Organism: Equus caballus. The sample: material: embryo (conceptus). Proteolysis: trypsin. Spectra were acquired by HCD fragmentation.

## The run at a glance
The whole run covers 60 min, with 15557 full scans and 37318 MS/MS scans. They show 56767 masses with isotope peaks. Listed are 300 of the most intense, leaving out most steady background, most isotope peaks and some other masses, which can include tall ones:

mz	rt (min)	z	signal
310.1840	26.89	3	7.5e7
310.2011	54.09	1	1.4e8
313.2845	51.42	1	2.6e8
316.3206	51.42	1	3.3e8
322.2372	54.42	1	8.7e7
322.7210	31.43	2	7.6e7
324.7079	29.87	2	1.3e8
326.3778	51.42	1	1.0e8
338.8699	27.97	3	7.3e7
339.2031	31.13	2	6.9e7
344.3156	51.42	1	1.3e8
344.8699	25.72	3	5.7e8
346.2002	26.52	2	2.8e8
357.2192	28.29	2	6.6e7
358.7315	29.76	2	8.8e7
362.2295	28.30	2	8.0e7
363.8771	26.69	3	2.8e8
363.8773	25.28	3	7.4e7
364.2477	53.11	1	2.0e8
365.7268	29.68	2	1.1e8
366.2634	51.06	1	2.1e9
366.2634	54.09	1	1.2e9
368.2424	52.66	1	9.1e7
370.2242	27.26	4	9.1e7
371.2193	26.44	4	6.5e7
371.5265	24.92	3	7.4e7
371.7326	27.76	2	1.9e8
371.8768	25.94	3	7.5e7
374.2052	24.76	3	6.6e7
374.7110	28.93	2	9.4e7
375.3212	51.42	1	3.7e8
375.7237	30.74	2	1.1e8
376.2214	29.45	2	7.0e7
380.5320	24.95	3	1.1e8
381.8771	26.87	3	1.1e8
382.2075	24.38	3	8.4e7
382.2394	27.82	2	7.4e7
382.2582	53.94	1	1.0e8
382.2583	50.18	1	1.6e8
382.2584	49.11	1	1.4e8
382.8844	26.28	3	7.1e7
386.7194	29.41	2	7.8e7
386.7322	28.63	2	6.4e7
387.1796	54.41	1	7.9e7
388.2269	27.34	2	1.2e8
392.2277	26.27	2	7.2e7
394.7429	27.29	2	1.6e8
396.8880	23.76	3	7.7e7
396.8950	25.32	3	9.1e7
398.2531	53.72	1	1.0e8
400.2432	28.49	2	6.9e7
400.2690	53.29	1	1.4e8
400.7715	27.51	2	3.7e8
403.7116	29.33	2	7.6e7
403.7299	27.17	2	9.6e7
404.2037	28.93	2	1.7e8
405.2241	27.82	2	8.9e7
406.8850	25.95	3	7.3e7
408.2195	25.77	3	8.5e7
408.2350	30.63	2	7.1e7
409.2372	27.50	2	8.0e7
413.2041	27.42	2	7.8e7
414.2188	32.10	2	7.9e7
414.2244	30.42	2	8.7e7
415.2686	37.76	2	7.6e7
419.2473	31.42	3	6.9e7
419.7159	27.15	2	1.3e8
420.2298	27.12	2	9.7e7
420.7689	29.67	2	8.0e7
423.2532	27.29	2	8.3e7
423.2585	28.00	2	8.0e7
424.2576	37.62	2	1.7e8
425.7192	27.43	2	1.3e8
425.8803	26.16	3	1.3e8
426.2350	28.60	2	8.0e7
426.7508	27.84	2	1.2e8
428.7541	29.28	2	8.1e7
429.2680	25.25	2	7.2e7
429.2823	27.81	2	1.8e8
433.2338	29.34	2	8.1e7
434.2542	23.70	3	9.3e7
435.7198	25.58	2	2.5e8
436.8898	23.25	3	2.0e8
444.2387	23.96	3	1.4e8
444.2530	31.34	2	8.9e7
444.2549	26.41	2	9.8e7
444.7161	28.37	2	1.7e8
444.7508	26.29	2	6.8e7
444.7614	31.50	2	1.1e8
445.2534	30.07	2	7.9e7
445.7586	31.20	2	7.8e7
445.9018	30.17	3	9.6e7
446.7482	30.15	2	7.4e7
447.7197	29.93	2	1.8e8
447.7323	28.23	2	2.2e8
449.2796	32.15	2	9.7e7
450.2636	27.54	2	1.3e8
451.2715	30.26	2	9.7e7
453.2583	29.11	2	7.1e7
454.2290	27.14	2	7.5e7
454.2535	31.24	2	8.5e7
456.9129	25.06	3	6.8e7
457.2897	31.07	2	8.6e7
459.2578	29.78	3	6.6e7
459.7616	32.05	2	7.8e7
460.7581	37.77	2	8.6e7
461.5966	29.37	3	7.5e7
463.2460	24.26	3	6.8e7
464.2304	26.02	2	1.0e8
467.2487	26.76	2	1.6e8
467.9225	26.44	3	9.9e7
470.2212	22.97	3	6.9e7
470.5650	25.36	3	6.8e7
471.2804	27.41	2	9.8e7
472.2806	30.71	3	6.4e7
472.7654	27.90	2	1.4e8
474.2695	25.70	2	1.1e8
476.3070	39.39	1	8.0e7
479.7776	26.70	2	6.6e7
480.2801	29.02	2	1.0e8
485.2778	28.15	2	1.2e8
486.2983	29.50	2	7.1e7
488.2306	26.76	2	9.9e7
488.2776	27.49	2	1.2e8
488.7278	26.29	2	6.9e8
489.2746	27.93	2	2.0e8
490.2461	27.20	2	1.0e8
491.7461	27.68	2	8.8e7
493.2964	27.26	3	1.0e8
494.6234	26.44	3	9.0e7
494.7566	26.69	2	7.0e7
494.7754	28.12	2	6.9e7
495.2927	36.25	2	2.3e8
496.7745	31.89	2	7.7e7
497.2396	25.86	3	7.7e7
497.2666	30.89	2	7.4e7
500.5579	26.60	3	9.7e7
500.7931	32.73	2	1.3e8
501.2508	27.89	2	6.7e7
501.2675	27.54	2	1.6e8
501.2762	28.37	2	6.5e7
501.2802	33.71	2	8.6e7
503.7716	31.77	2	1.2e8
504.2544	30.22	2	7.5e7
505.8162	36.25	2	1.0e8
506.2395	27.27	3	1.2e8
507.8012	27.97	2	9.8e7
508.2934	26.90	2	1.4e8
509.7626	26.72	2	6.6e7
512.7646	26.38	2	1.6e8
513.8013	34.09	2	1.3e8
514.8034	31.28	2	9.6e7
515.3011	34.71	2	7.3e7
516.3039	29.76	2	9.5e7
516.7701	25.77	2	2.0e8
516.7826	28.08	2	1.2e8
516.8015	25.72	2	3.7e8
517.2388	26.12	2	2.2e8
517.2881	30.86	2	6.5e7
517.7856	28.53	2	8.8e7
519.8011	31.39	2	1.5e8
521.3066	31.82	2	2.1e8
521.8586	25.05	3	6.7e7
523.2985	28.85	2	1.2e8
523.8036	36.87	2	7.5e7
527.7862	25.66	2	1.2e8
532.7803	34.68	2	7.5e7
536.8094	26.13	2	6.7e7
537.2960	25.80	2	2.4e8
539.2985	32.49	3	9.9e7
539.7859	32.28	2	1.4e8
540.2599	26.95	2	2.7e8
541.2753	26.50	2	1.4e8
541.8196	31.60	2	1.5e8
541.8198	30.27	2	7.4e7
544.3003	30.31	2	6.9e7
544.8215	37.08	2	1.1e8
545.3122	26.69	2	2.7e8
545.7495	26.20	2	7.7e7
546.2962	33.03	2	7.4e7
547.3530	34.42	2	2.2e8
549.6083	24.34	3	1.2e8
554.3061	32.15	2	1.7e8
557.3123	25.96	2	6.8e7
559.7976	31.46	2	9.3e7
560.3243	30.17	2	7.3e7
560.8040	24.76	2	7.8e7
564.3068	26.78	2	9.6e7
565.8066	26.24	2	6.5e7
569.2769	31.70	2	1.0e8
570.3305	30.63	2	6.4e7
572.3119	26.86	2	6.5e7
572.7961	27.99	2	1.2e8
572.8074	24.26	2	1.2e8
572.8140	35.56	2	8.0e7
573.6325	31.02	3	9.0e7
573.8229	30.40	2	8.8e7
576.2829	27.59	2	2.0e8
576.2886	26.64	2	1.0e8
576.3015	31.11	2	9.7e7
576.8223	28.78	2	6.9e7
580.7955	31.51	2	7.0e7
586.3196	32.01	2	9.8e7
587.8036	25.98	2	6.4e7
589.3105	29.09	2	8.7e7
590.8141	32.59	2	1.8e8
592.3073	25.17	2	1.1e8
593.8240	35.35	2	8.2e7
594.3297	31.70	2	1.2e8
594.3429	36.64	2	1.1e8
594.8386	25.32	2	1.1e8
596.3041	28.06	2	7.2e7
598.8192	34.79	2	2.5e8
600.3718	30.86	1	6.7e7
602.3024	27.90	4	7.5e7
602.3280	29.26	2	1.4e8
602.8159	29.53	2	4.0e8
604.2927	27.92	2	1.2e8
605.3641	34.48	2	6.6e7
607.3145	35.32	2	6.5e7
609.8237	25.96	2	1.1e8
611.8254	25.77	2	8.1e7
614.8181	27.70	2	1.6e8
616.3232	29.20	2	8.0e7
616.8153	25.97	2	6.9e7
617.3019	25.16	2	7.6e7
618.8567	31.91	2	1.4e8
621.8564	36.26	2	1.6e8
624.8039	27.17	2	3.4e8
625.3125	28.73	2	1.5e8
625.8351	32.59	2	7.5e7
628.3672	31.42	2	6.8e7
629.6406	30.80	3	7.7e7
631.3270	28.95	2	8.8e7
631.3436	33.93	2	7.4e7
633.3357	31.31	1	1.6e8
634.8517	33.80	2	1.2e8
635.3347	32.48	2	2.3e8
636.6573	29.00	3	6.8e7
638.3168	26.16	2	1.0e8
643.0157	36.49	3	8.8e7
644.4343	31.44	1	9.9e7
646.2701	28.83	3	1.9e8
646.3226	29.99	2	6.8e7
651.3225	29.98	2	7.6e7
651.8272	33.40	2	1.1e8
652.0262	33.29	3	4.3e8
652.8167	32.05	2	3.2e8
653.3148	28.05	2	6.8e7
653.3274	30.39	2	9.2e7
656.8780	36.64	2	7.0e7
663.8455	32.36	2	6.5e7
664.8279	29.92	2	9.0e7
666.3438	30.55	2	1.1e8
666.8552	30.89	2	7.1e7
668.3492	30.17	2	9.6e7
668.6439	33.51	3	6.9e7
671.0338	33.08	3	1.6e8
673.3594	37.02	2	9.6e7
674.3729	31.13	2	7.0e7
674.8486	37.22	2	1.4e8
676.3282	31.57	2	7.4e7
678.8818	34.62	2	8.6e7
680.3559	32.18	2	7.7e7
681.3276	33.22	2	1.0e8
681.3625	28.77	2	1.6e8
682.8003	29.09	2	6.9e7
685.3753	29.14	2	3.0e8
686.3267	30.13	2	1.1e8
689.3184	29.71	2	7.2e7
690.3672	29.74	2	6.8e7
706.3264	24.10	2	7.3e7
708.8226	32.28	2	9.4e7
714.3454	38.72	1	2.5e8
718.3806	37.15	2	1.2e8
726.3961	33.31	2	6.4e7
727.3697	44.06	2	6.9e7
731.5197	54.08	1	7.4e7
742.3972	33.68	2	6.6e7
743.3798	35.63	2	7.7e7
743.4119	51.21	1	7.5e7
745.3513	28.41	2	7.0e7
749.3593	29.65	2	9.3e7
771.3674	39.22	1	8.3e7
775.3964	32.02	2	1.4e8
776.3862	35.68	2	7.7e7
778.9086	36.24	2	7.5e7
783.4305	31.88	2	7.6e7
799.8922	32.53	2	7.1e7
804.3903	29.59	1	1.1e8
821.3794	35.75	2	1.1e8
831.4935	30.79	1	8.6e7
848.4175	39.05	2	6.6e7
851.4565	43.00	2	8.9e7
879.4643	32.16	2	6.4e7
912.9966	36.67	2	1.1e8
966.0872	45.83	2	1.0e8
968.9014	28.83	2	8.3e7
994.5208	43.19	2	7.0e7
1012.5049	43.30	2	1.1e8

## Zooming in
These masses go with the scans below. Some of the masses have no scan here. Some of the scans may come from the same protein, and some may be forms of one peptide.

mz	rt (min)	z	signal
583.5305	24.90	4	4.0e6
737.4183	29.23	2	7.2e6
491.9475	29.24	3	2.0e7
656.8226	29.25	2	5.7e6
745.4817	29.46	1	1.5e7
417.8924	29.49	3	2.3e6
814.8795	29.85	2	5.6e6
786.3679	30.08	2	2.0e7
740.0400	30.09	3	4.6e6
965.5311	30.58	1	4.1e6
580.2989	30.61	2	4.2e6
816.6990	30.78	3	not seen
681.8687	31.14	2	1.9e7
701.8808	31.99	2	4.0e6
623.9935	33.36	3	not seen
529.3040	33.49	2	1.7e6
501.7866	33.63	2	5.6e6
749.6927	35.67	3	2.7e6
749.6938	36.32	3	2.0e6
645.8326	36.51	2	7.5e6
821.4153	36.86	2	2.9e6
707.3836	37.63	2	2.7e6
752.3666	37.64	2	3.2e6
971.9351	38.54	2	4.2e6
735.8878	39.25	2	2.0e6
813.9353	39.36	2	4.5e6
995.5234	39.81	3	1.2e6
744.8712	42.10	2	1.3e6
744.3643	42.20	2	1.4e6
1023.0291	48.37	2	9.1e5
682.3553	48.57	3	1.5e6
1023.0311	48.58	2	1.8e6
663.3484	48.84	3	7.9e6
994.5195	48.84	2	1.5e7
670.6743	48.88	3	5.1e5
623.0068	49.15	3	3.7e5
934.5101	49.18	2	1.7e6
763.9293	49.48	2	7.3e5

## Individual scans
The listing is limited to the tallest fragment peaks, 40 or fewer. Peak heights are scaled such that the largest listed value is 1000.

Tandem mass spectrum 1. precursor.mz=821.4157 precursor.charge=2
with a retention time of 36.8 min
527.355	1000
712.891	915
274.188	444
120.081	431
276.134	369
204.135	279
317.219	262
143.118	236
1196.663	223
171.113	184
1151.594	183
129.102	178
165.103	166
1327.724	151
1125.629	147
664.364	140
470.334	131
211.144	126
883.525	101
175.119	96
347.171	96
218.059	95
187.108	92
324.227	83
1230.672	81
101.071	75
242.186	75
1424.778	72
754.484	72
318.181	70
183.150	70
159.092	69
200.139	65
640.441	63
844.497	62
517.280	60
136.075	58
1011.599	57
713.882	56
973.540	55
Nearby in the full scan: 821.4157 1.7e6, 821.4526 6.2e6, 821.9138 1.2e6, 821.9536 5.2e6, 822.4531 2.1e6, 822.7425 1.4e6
Candidate: GC(cam)PPGSLETLQLDVR
Posterior probability: 0.99
Runners-up: none
Fragment matches:
  712.891 y13++
  274.188 y2
  1327.724 y12
  664.364 y12++
  175.119 y1
  218.059 b2
  1230.672 y11
  101.071 immonium Q
  1424.778 y13
  844.497 y7
  973.540 y8

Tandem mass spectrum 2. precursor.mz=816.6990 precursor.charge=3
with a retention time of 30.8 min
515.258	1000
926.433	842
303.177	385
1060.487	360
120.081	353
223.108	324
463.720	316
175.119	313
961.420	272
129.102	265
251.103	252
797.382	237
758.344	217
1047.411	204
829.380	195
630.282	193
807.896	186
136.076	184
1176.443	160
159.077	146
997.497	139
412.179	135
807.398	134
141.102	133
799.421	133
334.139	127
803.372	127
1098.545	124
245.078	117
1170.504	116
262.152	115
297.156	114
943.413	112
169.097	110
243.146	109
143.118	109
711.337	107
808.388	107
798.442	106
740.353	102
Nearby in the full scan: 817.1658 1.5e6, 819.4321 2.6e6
Candidate: no reliable match

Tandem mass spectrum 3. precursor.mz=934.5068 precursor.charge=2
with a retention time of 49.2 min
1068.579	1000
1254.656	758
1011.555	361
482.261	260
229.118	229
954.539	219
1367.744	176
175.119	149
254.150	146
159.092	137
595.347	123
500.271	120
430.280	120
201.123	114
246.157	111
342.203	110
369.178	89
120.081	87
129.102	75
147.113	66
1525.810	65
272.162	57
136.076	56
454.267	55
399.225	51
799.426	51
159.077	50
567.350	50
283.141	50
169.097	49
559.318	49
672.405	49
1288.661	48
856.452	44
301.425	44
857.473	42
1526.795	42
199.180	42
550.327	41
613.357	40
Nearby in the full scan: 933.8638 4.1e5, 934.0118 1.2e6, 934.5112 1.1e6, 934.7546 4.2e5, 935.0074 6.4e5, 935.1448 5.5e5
Candidate: DLLGTLWGGPANLEAIAR via the M+1 peak
Posterior probability: 0.99
Runners-up: none
Fragment matches:
  1068.579 y11
  1254.656 y12
  1011.555 y10
  482.261 b5-H2O
  229.118 b2
  954.539 y9
  1367.744 y13
  175.119 y1
  254.150 int LGT-H2O
  159.092 immonium W
  595.347 b6-H2O
  500.271 b5
  430.280 y4
  201.123 a2
  246.157 y2
  342.203 b3
  1525.810 y15
  272.162 int LGT
  399.225 b4
  799.426 b7
  159.077 int GT
  283.141 int PAN
  169.097 int PA
  559.318 y5
  672.405 y6
  856.452 b8
  857.473 y8
  613.357 b6

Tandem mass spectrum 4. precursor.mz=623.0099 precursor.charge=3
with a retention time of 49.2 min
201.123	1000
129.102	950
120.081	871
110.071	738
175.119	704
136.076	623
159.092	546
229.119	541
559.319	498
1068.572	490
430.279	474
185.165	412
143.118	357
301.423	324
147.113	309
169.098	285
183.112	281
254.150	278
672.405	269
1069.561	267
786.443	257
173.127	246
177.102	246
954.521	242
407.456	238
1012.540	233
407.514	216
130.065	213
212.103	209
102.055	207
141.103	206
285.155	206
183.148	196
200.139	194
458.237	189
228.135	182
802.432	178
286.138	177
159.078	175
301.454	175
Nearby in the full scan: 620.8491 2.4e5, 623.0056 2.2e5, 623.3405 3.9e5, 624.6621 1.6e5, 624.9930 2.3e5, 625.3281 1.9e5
Candidate: DLLGTLWGGPANLEAIAR
Posterior probability: 0.90
Runners-up: none
Fragment matches:
  201.123 a2
  175.119 y1
  159.092 immonium W
  229.119 b2
  559.319 y5
  1068.572 y11
  430.279 y4
  672.405 y6
  786.443 y7
  954.521 y9
  212.103 int GGP
  102.055 immonium E
  458.237 int GTLW

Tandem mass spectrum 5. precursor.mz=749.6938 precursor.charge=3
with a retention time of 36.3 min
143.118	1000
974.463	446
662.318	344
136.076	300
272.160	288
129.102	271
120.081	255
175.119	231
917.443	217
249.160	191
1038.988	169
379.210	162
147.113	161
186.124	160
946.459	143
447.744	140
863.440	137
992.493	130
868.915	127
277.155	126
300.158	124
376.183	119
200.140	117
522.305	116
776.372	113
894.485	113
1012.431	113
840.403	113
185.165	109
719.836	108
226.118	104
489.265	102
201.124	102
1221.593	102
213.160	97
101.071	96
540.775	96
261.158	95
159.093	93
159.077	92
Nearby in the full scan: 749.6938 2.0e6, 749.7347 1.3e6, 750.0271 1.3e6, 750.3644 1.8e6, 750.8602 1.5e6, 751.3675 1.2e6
Candidate: (cam)-LEGGPGGALDGADADTRDLFSR
Posterior probability: 0.75
Runners-up: LE(cam)GGPGGALDGADADTRDLFSR, probability 0.10
The fragments leave the site open.
Fragment matches (best match):
  143.118 a1
  974.463 y20++
  662.318 y12++
  272.160 a2
  120.081 immonium F
  175.119 y1
  917.443 y18++
  1038.988 y21++
  447.744 y7++
  992.493 y8-NH3
  868.915 y17++
  300.158 b2
  522.305 y4
  776.372 y14++
  894.485 y7
  840.403 y16++
  719.836 y13++
  540.775 y9++

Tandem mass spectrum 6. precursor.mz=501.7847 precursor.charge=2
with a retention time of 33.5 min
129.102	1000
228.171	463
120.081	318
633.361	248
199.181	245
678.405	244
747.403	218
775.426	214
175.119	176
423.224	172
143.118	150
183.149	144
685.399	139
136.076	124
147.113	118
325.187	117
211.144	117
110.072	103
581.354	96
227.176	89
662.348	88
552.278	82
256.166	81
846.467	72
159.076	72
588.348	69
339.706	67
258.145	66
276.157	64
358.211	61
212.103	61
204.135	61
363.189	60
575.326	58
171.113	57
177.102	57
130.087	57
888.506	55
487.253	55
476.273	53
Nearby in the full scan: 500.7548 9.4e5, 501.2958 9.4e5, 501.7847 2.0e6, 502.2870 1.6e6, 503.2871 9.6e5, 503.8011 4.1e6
Candidate: (cam)-VVNPLFEK
Posterior probability: 0.85
Runners-up: none
Fragment matches:
  129.102 a1
  228.171 a2
  120.081 immonium F
  633.361 y5
  747.403 y6
  423.224 y3
  183.149 int PL-CO
  147.113 y1
  325.187 int NPL
  211.144 int PL
  256.166 b2
  846.467 y7
  258.145 y2-H2O
  276.157 y2
  358.211 int PLF
  212.103 int NP
  130.087 y1-NH3
  487.253 int PLFE

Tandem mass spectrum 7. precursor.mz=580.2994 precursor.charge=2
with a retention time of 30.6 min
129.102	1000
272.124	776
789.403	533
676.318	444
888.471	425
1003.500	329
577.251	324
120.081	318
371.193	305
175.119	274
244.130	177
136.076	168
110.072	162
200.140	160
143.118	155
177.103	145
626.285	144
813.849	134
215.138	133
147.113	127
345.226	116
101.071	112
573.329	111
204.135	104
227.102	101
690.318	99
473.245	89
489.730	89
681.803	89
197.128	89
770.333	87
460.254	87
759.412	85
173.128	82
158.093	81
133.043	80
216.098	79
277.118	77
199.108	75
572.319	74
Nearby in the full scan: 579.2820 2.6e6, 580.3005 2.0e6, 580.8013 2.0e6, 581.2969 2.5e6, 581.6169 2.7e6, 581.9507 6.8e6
Candidate: (cam)-VDVLVC(cam)NAGR
Posterior probability: 0.80
Runners-up: none
Fragment matches:
  129.102 a1
  272.124 b2
  789.403 y7
  676.318 y6
  888.471 y8
  1003.500 y9
  577.251 y5
  371.193 b3
  175.119 y1
  244.130 a2
  158.093 y1-NH3
  133.043 immonium C(cam)

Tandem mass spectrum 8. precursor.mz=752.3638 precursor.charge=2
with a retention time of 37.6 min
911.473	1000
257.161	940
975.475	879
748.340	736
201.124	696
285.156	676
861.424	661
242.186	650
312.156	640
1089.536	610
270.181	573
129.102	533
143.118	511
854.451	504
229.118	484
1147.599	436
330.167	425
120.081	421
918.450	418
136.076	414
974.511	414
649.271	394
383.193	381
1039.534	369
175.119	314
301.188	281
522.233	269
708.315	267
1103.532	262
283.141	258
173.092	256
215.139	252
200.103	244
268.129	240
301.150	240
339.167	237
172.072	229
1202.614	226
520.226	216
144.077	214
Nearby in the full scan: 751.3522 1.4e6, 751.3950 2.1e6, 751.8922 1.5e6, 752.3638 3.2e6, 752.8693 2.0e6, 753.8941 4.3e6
Candidate: DLTAQGPLWEM(ox)AR
Posterior probability: 0.99
Runners-up: none
Fragment matches:
  911.473 y8-CH4SO
  975.475 y8
  201.124 a2
  312.156 b3-H2O
  854.451 y7-CH4SO
  229.118 b2
  330.167 b3
  918.450 y7
  383.193 b4-H2O
  1039.534 y9-CH4SO
  175.119 y1
  522.233 y4
  708.315 y5
  1103.532 y9
  283.141 int QGP
  301.150 int TAQ

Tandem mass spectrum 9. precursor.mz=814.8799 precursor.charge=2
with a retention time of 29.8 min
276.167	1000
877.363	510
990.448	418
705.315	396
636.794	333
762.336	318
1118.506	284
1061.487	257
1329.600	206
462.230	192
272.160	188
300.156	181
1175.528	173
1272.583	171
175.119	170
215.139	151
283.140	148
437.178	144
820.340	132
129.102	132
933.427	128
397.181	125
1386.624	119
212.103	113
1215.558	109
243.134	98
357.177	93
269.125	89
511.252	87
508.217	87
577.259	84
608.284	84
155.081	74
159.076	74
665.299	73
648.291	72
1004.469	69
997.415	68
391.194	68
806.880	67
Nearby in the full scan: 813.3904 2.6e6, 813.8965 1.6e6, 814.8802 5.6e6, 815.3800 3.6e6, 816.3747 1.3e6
Candidate: LEGGPGGALD(cam)GADADTR
Posterior probability: 0.60
Runners-up: none
Fragment matches:
  276.167 y2
  877.363 y8
  990.448 y9
  705.315 y7
  636.794 y13++
  1118.506 y11
  1061.487 y10
  1329.600 y14
  462.230 y4
  272.160 a3
  300.156 b3
  1175.528 y12
  1272.583 y13
  175.119 y1
  215.139 a2
  283.140 int PGGA
  1386.624 y15
  212.103 int GGP
  243.134 b2
  357.177 b4
  269.125 int GGPG
  511.252 b6
  577.259 y5
  155.081 int GP
  665.299 y14++
  648.291 y6
  391.194 y3

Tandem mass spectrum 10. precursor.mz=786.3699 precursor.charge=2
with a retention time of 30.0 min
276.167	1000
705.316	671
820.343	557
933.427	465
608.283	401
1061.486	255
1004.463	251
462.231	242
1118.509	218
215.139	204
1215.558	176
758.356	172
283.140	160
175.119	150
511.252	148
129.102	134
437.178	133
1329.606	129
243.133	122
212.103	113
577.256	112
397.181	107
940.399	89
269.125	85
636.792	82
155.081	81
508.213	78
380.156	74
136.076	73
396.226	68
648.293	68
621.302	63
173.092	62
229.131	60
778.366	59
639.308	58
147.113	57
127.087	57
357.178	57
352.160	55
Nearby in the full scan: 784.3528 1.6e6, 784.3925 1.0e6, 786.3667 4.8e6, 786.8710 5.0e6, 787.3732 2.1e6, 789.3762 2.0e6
Candidate: LEGGPGGALDGADADTR
Posterior probability: 0.99
Runners-up: none
Fragment matches:
  276.167 y2
  705.316 y7
  820.343 y8
  933.427 y9
  608.283 y13++
  1061.486 y11
  1004.463 y10
  462.231 y4
  1118.509 y12
  215.139 a2
  1215.558 y13
  283.140 int PGGA
  175.119 y1
  511.252 b6
  1329.606 y15
  243.133 b2
  212.103 int GGP
  577.256 y5
  269.125 int GGPG
  636.792 y14++
  155.081 int GP
  396.226 int PGGAL
  648.293 y6
  621.302 b8-H2O
  639.308 b8
  127.087 int GP-CO
  357.178 b4

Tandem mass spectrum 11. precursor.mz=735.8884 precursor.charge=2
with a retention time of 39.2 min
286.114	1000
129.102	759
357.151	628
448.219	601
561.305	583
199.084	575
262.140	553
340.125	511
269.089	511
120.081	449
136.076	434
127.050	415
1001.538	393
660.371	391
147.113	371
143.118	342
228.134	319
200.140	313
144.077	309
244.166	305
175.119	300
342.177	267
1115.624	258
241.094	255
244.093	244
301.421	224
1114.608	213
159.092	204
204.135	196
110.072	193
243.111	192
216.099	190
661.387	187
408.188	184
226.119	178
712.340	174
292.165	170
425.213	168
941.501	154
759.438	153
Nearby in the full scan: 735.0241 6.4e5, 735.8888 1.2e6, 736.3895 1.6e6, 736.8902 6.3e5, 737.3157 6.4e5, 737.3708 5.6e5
Candidate: (cam)-NNALNQVVLWDK
Posterior probability: 0.65
Runners-up: none
Fragment matches:
  286.114 b2
  129.102 y1-H2O
  357.151 b3
  448.219 y3
  561.305 y4
  262.140 y2
  340.125 b3-NH3
  269.089 b2-NH3
  1001.538 y8
  660.371 y5
  147.113 y1
  228.134 int LN
  200.140 int LN-CO
  144.077 a1
  342.177 int NQV
  1114.608 y9
  159.092 immonium W
  243.111 int NQ
  712.340 b6
  759.438 y6

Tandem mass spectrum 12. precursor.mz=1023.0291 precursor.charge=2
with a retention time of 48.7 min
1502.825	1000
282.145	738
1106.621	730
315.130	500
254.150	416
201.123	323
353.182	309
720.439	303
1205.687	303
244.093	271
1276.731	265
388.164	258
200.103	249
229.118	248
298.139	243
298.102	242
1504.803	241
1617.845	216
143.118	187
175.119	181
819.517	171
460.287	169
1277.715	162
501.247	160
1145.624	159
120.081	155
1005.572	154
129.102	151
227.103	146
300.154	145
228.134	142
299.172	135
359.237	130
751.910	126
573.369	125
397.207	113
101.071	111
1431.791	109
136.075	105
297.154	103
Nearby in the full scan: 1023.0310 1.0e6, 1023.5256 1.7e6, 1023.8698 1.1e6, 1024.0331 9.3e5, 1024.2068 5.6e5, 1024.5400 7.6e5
Candidate: EVAQDPEAVTE(cam)VFLTALR
Posterior probability: 0.90
Runners-up: none
Fragment matches:
  1502.825 y13
  282.145 b3-H2O
  1106.621 y9
  315.130 int AQD
  201.123 a2
  720.439 y6
  1205.687 y10
  244.093 int QD
  1276.731 y11
  200.103 int AQ
  229.118 b2
  298.139 int PEA
  1617.845 y14
  175.119 y1
  819.517 y7
  460.287 y4
  120.081 immonium F
  1005.572 y8
  227.103 int PE
  300.154 b3
  299.172 int VAQ
  359.237 y3
  751.910 y13++
  573.369 y5
  397.207 int PEAV
  101.071 immonium Q

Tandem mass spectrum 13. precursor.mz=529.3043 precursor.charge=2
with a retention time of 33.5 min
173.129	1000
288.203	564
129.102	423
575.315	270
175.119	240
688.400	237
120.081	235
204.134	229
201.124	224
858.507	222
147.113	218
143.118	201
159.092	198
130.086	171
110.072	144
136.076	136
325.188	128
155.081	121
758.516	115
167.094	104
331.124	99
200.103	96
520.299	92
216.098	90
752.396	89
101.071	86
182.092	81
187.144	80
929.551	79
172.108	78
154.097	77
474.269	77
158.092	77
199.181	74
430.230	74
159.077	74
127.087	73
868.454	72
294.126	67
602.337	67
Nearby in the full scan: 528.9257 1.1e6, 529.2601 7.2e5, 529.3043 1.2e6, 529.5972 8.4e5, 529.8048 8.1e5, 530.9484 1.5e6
Candidate: QAGLLTADLR
Posterior probability: 0.99
Runners-up: none
Fragment matches:
  288.203 y2
  575.315 y5
  175.119 y1
  688.400 y6
  858.507 y8
  200.103 b2
  520.299 precursor-H2O++
  752.396 b8-H2O
  101.071 a1
  182.092 b2-H2O
  929.551 y9
  172.108 a2
  474.269 y4
  158.092 y1-NH3

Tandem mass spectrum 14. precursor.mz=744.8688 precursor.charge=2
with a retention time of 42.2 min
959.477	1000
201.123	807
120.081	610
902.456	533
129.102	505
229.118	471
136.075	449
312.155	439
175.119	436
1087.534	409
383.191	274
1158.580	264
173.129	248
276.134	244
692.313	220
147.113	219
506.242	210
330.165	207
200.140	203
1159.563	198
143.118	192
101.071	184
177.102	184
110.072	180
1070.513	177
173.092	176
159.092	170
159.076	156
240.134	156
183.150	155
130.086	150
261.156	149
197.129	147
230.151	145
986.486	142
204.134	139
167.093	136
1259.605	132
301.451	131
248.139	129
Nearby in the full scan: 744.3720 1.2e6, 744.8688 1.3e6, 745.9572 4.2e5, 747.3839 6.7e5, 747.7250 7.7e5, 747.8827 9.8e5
Candidate: DLTAQGPLWEMAR via the M+1 peak
Posterior probability: 0.99
Runners-up: none
Fragment matches:
  959.477 y8
  201.123 a2
  902.456 y7
  229.118 b2
  312.155 b3-H2O
  175.119 y1
  1087.534 y9
  383.191 b4-H2O
  1158.580 y10
  692.313 y5
  506.242 y4
  330.165 b3
  101.071 immonium Q
  1070.513 y9-NH3
  173.092 int TA
  159.092 immonium W

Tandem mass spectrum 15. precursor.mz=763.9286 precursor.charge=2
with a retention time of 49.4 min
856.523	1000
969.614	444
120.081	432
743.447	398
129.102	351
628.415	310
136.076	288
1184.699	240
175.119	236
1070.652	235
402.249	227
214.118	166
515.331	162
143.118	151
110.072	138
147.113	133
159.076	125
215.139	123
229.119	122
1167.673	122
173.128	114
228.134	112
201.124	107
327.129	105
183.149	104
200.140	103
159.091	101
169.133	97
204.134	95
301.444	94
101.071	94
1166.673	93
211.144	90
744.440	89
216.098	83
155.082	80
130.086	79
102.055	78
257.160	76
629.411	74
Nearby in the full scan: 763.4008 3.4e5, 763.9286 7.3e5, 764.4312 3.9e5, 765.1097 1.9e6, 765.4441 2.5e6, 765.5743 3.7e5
Candidate: GGVENTILDILGGLR
Posterior probability: 0.99
Runners-up: none
Fragment matches:
  856.523 y8
  969.614 y9
  743.447 y7
  628.415 y6
  1184.699 y11
  175.119 y1
  1070.652 y10
  402.249 y4
  214.118 b3
  515.331 y5
  215.139 int TI
  229.119 int VE
  1167.673 y11-NH3
  228.134 int LGG
  201.124 int VE-CO
  216.098 int NT
  102.055 immonium E

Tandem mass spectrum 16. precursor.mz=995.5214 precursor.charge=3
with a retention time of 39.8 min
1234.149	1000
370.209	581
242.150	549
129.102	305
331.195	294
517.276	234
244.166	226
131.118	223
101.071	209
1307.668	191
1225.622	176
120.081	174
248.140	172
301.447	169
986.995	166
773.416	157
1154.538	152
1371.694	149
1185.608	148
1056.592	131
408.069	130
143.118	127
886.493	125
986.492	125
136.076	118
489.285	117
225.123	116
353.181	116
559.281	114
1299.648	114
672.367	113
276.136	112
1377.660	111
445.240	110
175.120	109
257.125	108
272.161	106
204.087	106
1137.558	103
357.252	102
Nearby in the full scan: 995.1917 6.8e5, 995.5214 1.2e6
Candidate: LQQFPGGSVDLQREDSGIGILTLNNPSK via the M+1 peak
Posterior probability: 0.90
Runners-up: none
Fragment matches:
  1234.149 y24++
  370.209 b3
  242.150 b2
  129.102 y1-H2O
  331.195 y3
  517.276 b4
  101.071 immonium Q
  1307.668 y25++
  1225.622 y24-NH3++
  120.081 immonium F
  248.140 int QF-CO
  773.416 y7
  1371.694 y26++
  1185.608 y23++
  1056.592 y10
  886.493 y8
  489.285 a4
  225.123 b2-NH3
  353.181 b3-NH3
  559.281 y5
  672.367 y6
  276.136 int QF
  445.240 y4
  257.125 int QQ

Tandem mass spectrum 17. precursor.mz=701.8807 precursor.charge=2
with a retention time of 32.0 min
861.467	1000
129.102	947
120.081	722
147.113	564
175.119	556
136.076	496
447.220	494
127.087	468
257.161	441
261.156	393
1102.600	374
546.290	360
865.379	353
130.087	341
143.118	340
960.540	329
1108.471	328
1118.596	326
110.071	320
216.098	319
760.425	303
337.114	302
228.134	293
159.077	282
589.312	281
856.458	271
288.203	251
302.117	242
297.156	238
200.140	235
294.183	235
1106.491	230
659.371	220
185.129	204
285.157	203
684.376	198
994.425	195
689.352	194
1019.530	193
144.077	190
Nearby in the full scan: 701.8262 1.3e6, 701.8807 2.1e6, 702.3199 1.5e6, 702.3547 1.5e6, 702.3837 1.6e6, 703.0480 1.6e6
Candidate: AGVNTVTTLVE(cam)NK
Posterior probability: 0.90
Runners-up: none
Fragment matches:
  861.467 y7
  129.102 y1-H2O
  147.113 y1
  447.220 y3
  261.156 y2
  546.290 y4
  130.087 y1-NH3
  960.540 y8
  760.425 y6
  228.134 b3
  200.140 a3
  659.371 y5

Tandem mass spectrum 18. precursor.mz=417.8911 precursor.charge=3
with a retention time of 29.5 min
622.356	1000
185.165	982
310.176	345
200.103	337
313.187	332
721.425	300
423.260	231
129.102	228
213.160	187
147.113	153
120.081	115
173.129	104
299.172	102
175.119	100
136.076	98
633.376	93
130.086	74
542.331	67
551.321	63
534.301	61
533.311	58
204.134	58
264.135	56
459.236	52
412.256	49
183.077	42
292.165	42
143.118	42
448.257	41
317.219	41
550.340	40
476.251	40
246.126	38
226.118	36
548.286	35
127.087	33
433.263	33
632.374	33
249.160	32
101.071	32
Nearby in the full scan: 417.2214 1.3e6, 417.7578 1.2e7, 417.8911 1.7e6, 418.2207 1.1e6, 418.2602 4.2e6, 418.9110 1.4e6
Candidate: K(carb)MGVPYC(cam)IIK
Posterior probability: 0.30
Runners-up: none
Fragment matches:
  129.102 y1-H2O
  147.113 y1
  136.076 immonium Y
  130.086 y1-NH3
  533.311 y4
  459.236 b4

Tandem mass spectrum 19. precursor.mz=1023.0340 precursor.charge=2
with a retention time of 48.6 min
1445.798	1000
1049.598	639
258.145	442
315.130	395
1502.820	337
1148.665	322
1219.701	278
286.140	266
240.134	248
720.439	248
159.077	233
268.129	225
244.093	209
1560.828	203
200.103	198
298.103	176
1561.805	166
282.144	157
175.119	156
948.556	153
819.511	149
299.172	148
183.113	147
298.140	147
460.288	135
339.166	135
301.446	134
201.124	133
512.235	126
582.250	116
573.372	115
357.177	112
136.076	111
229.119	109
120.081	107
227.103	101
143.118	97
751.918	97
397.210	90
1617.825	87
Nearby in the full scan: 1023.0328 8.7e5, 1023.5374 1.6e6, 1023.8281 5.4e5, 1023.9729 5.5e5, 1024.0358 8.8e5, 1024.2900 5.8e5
Same precursor as scan 12 and at about the same time. A modification may sit on another residue here, which would move the fragments between the two sites. Recurring here: scan 12's y1, y4, y5, y6 and y7.
Candidate: E(cam)VAQDPEAVTEVFLTALR
Posterior probability: 0.60
Runners-up: (cam)-EVAQDPEAVTEVFLTALR, probability 0.10
The fragments leave the site open.
Fragment matches (best match):
  1445.798 y13
  1049.598 y9
  258.145 a2
  315.130 int AQD
  1148.665 y10
  1219.701 y11
  286.140 b2
  720.439 y6
  159.077 a1
  268.129 b2-H2O
  244.093 int QD
  1560.828 y14
  200.103 int AQ
  175.119 y1
  948.556 y8
  819.511 y7
  299.172 int VAQ
  183.113 int VT-H2O
  298.140 int PEA
  460.288 y4
  339.166 b3-H2O
  201.124 int VT
  582.250 b5-H2O
  573.372 y5
  357.177 b3
  229.119 int EV
  120.081 immonium F
  227.103 int PE
  397.210 int PEAV

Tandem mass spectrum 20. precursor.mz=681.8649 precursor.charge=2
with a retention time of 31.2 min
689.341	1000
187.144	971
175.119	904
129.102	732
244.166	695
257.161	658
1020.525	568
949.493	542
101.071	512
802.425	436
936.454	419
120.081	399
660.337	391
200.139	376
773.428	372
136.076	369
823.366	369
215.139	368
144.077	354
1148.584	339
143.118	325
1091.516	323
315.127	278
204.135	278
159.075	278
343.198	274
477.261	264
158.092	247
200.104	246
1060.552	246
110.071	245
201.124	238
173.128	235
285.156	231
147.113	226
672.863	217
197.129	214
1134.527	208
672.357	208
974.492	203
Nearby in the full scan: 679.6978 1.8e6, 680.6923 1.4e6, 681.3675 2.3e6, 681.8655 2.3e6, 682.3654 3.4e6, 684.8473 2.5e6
Candidate: TIQAFLPDMK(carb)R
Posterior probability: 0.90
Runners-up: none
Fragment matches:
  689.341 y5
  187.144 a2
  175.119 y1
  1020.525 y8
  949.493 y7
  101.071 immonium Q
  802.425 y6
  120.081 immonium F
  215.139 b2
  1148.584 y9
  343.198 b3
  477.261 y3
  158.092 y1-NH3
  200.104 int QA
  672.863 precursor-H2O++
  197.129 b2-H2O

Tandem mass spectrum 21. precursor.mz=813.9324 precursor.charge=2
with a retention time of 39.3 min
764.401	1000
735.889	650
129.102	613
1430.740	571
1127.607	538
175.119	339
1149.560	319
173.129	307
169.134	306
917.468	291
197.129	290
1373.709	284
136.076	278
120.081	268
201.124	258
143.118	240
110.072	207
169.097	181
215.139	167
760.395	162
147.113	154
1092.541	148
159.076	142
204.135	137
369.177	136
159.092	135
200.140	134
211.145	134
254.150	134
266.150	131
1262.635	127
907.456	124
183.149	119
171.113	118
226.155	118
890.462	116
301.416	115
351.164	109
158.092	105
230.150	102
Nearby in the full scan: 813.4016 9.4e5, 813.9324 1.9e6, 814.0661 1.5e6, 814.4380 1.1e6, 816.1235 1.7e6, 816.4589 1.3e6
Candidate: VPPAINQFTQALD(cam)R
Posterior probability: 0.70
Runners-up: none
Fragment matches:
  764.401 y13++
  1430.740 y12
  175.119 y1
  1149.560 y9
  169.134 a2
  197.129 b2
  120.081 immonium F
  760.395 y6
  266.150 int PPA
  907.456 y7
  158.092 y1-NH3

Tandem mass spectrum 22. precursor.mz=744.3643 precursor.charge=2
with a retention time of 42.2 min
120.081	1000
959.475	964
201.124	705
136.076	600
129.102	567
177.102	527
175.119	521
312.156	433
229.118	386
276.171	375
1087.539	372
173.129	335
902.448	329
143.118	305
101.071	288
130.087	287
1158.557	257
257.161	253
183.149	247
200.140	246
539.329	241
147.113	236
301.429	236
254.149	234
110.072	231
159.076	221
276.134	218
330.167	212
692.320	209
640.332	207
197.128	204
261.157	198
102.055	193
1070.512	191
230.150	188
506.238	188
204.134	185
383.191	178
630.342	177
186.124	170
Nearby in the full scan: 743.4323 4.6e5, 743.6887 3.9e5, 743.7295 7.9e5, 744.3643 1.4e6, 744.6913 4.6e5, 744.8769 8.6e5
Against scan 8, the neutral mass is about 16.00 Da lighter. Recurring here: that scan's b2, b3 and y1. Shifted by that mass: scan 8's y4 to 506.238, y5 to 692.320, y7 to 902.448, y8 to 959.475, y9 to 1087.539.
Candidate: DLTAQGPLWEMAR
Posterior probability: 0.90
Runners-up: none
Fragment matches:
  959.475 y8
  201.124 a2
  175.119 y1
  312.156 b3-H2O
  229.118 b2
  1087.539 y9
  902.448 y7
  101.071 immonium Q
  1158.557 y10
  330.167 b3
  692.320 y5
  102.055 immonium E
  1070.512 y9-NH3
  506.238 y4
  383.191 b4-H2O

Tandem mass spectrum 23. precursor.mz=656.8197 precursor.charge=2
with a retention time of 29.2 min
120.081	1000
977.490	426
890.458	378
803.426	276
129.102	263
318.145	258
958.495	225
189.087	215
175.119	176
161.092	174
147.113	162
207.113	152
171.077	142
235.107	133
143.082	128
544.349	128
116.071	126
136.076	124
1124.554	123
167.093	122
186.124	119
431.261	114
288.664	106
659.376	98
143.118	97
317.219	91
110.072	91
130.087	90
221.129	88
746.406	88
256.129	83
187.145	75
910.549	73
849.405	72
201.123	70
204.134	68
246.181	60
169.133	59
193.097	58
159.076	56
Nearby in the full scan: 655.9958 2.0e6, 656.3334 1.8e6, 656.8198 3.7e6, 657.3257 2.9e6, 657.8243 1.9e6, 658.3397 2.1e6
Candidate: STFSSGSDLNAVK
Posterior probability: 0.99
Runners-up: none
Fragment matches:
  120.081 immonium F
  977.490 y10
  890.458 y9
  803.426 y8
  129.102 y1-H2O
  318.145 b3-H2O
  189.087 b2
  161.092 a2
  147.113 y1
  207.113 int FS-CO
  171.077 b2-H2O
  235.107 int FS
  544.349 y5
  1124.554 y11
  431.261 y4
  659.376 y6
  317.219 y3
  130.087 y1-NH3
  746.406 y7
  246.181 y2

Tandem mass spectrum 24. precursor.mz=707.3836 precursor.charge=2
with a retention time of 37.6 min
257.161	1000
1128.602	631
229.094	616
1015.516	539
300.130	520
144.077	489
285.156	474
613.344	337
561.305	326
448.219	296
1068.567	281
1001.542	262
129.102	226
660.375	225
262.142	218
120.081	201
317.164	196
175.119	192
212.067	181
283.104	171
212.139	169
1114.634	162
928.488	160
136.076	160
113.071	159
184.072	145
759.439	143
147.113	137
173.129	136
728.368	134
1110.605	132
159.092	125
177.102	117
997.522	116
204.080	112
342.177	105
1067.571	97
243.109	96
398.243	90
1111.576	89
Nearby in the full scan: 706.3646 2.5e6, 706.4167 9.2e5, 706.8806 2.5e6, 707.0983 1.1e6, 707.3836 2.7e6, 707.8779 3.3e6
Candidate: NNALNQVVLWDK
Posterior probability: 0.90
Runners-up: none
Fragment matches:
  229.094 b2
  300.130 b3
  561.305 y4
  448.219 y3
  1001.542 y8
  129.102 y1-H2O
  660.375 y5
  262.142 y2
  212.067 b2-NH3
  283.104 b3-NH3
  1114.634 y9
  759.439 y6
  147.113 y1
  159.092 immonium W
  342.177 int NQV

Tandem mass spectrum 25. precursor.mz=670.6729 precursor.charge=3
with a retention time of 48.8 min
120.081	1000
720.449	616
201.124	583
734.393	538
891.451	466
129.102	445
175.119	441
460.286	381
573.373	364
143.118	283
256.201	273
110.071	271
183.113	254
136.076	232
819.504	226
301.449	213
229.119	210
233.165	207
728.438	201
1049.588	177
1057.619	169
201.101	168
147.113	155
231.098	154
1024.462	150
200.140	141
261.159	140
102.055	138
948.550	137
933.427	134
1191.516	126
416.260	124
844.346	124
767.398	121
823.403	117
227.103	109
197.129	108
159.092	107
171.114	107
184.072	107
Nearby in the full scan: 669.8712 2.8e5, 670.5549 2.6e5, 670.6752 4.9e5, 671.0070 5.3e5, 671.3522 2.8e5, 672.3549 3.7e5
Compared with scan 12, the neutral mass is about 35.05 Da lighter. Shared peaks include scan 12's b2, y1, y4, y5, y6 and y7. Shifted by that mass, divided by the ion's charge: scan 12's y13++ to 734.393.
Candidate: EVAQDPEAVTEVFLTALR + a sodium ion in place of a proton (+21.982 Da) (site open)
Posterior probability: 0.90
Runners-up: none
Fragment matches:
  120.081 immonium F
  720.449 y6
  201.124 a2
  734.393 y13++
  891.451 y16++
  175.119 y1
  460.286 y4
  573.373 y5
  143.118 int VA-CO
  819.504 y7
  229.119 b2
  233.165 int FL-CO
  1049.588 y9
  231.098 int TE
  261.159 int FL
  102.055 a1
  948.550 y8
  1191.516 b11
  844.346 b8-H2O
  171.114 int VA

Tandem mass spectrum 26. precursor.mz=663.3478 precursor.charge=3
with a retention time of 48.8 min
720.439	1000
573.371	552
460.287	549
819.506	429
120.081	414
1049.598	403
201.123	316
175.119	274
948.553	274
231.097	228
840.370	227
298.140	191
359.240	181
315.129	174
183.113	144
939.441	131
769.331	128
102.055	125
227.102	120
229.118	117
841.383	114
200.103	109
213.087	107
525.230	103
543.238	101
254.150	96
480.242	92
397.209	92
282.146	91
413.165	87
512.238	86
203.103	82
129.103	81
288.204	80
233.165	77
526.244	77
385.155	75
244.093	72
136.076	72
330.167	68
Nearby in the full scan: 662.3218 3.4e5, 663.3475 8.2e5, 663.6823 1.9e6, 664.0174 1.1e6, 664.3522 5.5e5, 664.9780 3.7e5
Against scan 12, the neutral mass is about 57.02 Da lighter. The peaks in common include scan 12's b2, y1, y3, y4, y5, y6 and y7. Shifted by that mass: that scan's y8 to 948.553, y9 to 1049.598.
Candidate: EVAQDPEAVTEVFLTALR
Posterior probability: 0.99
Runners-up: none
Fragment matches:
  720.439 y6
  573.371 y5
  460.287 y4
  819.506 y7
  120.081 immonium F
  1049.598 y9
  201.123 a2
  175.119 y1
  948.553 y8
  231.097 int TE
  840.370 b8
  298.140 int PEA
  359.240 y3
  315.129 int AQD
  939.441 b9
  769.331 b7
  102.055 a1
  227.102 int PE
  229.118 b2
  200.103 int AQ
  213.087 int DP
  525.230 b5-H2O
  543.238 b5
  397.209 int PEAV
  282.146 b3-H2O
  413.165 int DPEA
  203.103 int TE-CO
  288.204 y2
  244.093 int QD
  330.167 int VTE

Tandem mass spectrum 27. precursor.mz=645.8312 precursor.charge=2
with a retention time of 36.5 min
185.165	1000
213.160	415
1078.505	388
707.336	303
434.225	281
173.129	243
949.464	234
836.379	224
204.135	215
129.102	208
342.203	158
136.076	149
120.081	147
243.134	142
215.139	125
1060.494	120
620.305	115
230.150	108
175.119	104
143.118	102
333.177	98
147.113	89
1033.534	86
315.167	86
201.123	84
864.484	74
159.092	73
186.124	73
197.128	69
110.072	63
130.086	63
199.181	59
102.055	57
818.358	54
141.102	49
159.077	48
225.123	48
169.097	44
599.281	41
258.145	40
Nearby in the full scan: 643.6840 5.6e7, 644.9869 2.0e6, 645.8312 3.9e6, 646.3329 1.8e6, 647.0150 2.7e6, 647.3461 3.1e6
Candidate: VIELESWTEGK
Posterior probability: 0.99
Runners-up: none
Fragment matches:
  185.165 a2
  213.160 b2
  1078.505 y9
  707.336 y6
  434.225 y4
  949.464 y8
  836.379 y7
  204.135 y2
  129.102 y1-H2O
  342.203 b3
  243.134 int IE
  215.139 int IE-CO
  1060.494 y9-H2O
  620.305 y5
  333.177 y3
  147.113 y1
  315.167 y3-H2O
  159.092 immonium W
  186.124 y2-H2O
  130.086 y1-NH3
  102.055 immonium E
  225.123 int IE-H2O

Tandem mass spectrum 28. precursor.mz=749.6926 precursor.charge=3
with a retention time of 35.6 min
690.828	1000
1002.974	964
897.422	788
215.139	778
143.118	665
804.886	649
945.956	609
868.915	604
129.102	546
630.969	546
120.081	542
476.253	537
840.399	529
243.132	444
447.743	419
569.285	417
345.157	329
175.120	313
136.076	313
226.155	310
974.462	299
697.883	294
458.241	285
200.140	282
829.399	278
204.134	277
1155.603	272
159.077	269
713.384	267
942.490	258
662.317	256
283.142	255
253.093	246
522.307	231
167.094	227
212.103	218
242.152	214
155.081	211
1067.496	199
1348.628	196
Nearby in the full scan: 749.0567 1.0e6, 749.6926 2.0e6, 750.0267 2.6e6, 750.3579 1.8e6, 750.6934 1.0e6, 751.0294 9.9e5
Candidate: LEGGPGGALDGADADTRD(cam)LFSR
Posterior probability: 0.40
Runners-up: LEGGPGGALDGADAD(cam)TRDLFSR, probability 0.30
The fragments leave the site open.
Fragment matches (best match):
  690.828 y12++
  1002.974 y20++
  897.422 y17++
  215.139 a2
  804.886 y14++
  945.956 y18++
  868.915 y16++
  120.081 immonium F
  476.253 y7++
  840.399 y15++
  243.132 b2
  569.285 y9++
  175.120 y1
  974.462 y19++
  662.317 y11++
  283.142 int PGGA
  522.307 y4
  212.103 int GGP
  242.152 int GAL
  155.081 int GP
  1067.496 y21++

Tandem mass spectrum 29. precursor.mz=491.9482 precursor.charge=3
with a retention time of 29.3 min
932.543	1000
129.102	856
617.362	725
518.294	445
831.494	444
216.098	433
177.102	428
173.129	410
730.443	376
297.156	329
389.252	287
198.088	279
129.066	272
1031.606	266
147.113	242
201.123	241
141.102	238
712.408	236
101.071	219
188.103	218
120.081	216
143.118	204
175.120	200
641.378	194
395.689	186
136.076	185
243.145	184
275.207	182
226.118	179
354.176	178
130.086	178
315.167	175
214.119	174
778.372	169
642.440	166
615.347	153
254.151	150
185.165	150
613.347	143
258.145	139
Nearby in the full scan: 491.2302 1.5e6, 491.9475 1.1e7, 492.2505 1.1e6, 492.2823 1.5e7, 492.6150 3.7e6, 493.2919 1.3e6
Compared with scan 17, the neutral mass is about 71.08 Da heavier. Recurring here: that scan's y1. Moved by the same mass: scan 17's y3 to 518.294 (y4 here), y4 to 617.362 (y5 here), y5 to 730.443 (y6 here), y6 to 831.494 (y7 here), y7 to 932.543 (y8 here).
Candidate: AGVNTVTTLVENKK
Posterior probability: 0.99
Runners-up: none
Fragment matches:
  932.543 y8
  129.102 y1-H2O
  617.362 y5
  518.294 y4
  831.494 y7
  216.098 int NT
  173.129 int TV-CO
  730.443 y6
  297.156 int VNT-H2O
  389.252 y3
  198.088 int NT-H2O
  129.066 b2
  1031.606 y9
  147.113 y1
  201.123 int TV
  101.071 a2
  188.103 int NT-CO
  243.145 int NK
  275.207 y2
  130.086 y1-NH3
  315.167 int VNT
  214.119 int VN
  615.347 y11-NH3++

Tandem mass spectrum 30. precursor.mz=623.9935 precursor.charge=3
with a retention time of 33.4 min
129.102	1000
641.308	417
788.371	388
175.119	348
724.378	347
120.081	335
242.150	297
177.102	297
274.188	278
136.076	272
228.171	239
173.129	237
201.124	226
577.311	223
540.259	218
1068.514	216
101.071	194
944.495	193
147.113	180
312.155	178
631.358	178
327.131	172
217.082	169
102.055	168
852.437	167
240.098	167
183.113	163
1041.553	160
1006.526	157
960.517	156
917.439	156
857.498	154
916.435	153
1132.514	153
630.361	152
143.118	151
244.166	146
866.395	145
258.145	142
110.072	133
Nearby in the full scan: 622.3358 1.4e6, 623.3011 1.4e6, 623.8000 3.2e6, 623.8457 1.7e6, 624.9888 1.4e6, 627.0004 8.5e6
Candidate: ARGC(cam)PPGSLETLQLDVR via the M+1 peak
Posterior probability: 0.55
Runners-up: none
Fragment matches:
  175.119 y1
  274.188 y2
  101.071 immonium Q
  631.358 y5 iso1
  102.055 immonium E
  630.361 y5

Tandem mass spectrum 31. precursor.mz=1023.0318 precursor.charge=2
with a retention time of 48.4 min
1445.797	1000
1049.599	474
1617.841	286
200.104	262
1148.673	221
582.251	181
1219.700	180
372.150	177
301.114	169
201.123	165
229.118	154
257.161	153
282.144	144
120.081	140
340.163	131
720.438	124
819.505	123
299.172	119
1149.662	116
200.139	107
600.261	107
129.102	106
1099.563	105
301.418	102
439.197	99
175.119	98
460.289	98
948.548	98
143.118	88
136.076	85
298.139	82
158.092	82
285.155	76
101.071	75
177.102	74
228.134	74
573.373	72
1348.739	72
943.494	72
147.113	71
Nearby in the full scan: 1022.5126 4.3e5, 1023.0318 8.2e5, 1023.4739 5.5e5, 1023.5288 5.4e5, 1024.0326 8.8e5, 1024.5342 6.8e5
Same precursor as scan 12 and at about the same time. A modification may sit on another residue here, which would move the fragments between the two sites. The peaks in common include that scan's b2, y1, y4, y5, y6, y7 and y14.
Candidate: EVAQD(cam)PEAVTEVFLTALR
Posterior probability: 0.90
Runners-up: none
Fragment matches:
  1445.797 y13
  1049.599 y9
  1617.841 y14
  200.104 int AQ
  1148.673 y10
  582.251 b5-H2O
  1219.700 y11
  372.150 int AQD(cam)
  301.114 int QD(cam)
  201.123 a2
  229.118 b2
  282.144 b3-H2O
  120.081 immonium F
  720.438 y6
  819.505 y7
  299.172 int VAQ
  600.261 b5
  175.119 y1
  460.289 y4
  948.548 y8
  298.139 int PEA
  158.092 y1-NH3
  101.071 immonium Q
  573.373 y5
  1348.739 y12

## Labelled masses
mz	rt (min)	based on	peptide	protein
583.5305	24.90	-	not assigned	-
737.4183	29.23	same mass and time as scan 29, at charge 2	AGVNTVTTLVENKK	RPL7A
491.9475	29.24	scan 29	AGVNTVTTLVENKK	RPL7A
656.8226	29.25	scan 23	STFSSGSDLNAVK	ECHDC1
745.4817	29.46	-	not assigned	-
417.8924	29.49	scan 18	K(carb)MGVPYC(cam)IIK (only a guess)	RPL7A, if the peptide is right
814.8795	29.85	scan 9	LEGGPGGALD(cam)GADADTR (uncertain)	HSD17B1, if the peptide is right
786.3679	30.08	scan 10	LEGGPGGALDGADADTR	HSD17B1
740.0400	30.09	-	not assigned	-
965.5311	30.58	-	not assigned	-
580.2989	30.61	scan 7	(cam)-VDVLVC(cam)NAGR (uncertain)	HSD17B1, if the peptide is right
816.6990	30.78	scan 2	not assigned	-
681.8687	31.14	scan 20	TIQAFLPDMK(carb)R	HSD17B1
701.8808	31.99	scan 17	AGVNTVTTLVE(cam)NK	RPL7A
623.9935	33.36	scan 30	ARGC(cam)PPGSLETLQLDVR via the M+1 peak (uncertain)	HSD17B1, if the peptide is right
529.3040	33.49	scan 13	QAGLLTADLR	MRPS9
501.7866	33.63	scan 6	(cam)-VVNPLFEK	RPL7A
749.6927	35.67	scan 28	LEGGPGGALDGADADTRD(cam)LFSR (only a guess)	HSD17B1, if the peptide is right
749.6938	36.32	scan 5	(cam)-LEGGPGGALDGADADTRDLFSR (site uncertain)	HSD17B1
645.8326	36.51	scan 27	VIELESWTEGK	ECHDC1
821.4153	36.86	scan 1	GC(cam)PPGSLETLQLDVR	HSD17B1
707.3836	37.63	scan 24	NNALNQVVLWDK	SPCS3
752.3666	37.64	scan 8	DLTAQGPLWEM(ox)AR	HSD17B1
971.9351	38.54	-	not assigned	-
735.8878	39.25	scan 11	(cam)-NNALNQVVLWDK (uncertain)	SPCS3, if the peptide is right
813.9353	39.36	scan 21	VPPAINQFTQALD(cam)R (uncertain)	RPL7A, if the peptide is right
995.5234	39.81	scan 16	LQQFPGGSVDLQREDSGIGILTLNNPSK via the M+1 peak	ECHDC1
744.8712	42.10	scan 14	DLTAQGPLWEMAR via the M+1 peak	HSD17B1
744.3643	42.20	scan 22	DLTAQGPLWEMAR	HSD17B1
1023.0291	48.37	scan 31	EVAQD(cam)PEAVTEVFLTALR	HSD17B1
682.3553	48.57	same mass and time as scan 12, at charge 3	EVAQDPEAVTE(cam)VFLTALR	HSD17B1
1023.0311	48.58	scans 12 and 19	EVAQDPEAVTE(cam)VFLTALR	HSD17B1
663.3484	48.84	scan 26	EVAQDPEAVTEVFLTALR	HSD17B1
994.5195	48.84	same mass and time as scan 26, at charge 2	EVAQDPEAVTEVFLTALR	HSD17B1
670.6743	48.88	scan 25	EVAQDPEAVTEVFLTALR and a sodium ion in place of a proton (+21.982 Da), position not fixed by the fragments	HSD17B1
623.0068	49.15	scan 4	DLLGTLWGGPANLEAIAR	ECHDC1
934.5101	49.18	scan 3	DLLGTLWGGPANLEAIAR via the M+1 peak	ECHDC1
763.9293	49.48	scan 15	GGVENTILDILGGLR	GMPR

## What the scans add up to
- Scans 1, 5, 8, 10, 12, 14, 20, 22, 25, 26 and 31: 6 peptides of Estradiol 17-beta-dehydrogenase (HSD17B1, A0A5K1UDC8). These scans cover residues 39-51, 54-68, 122-132, 197-218 and 229-246 of its 318 residues. Scans 7, 9, 19, 28 and 30 may belong here too.
- Scans 3, 4, 16, 23 and 27: 4 peptides of Ethylmalonyl-CoA decarboxylase (ECHDC1, A0A3Q2ICQ1). These scans cover residues 96-123, 139-149, 158-170 and 333-350 of its 356 residues.
- Scans 6, 17 and 29: 3 peptides of 60S ribosomal protein L7a (RPL7A, F6UCB3). These scans cover residues 12-19 and 123-136 of its 251 residues. Scans 18 and 21 may belong here too.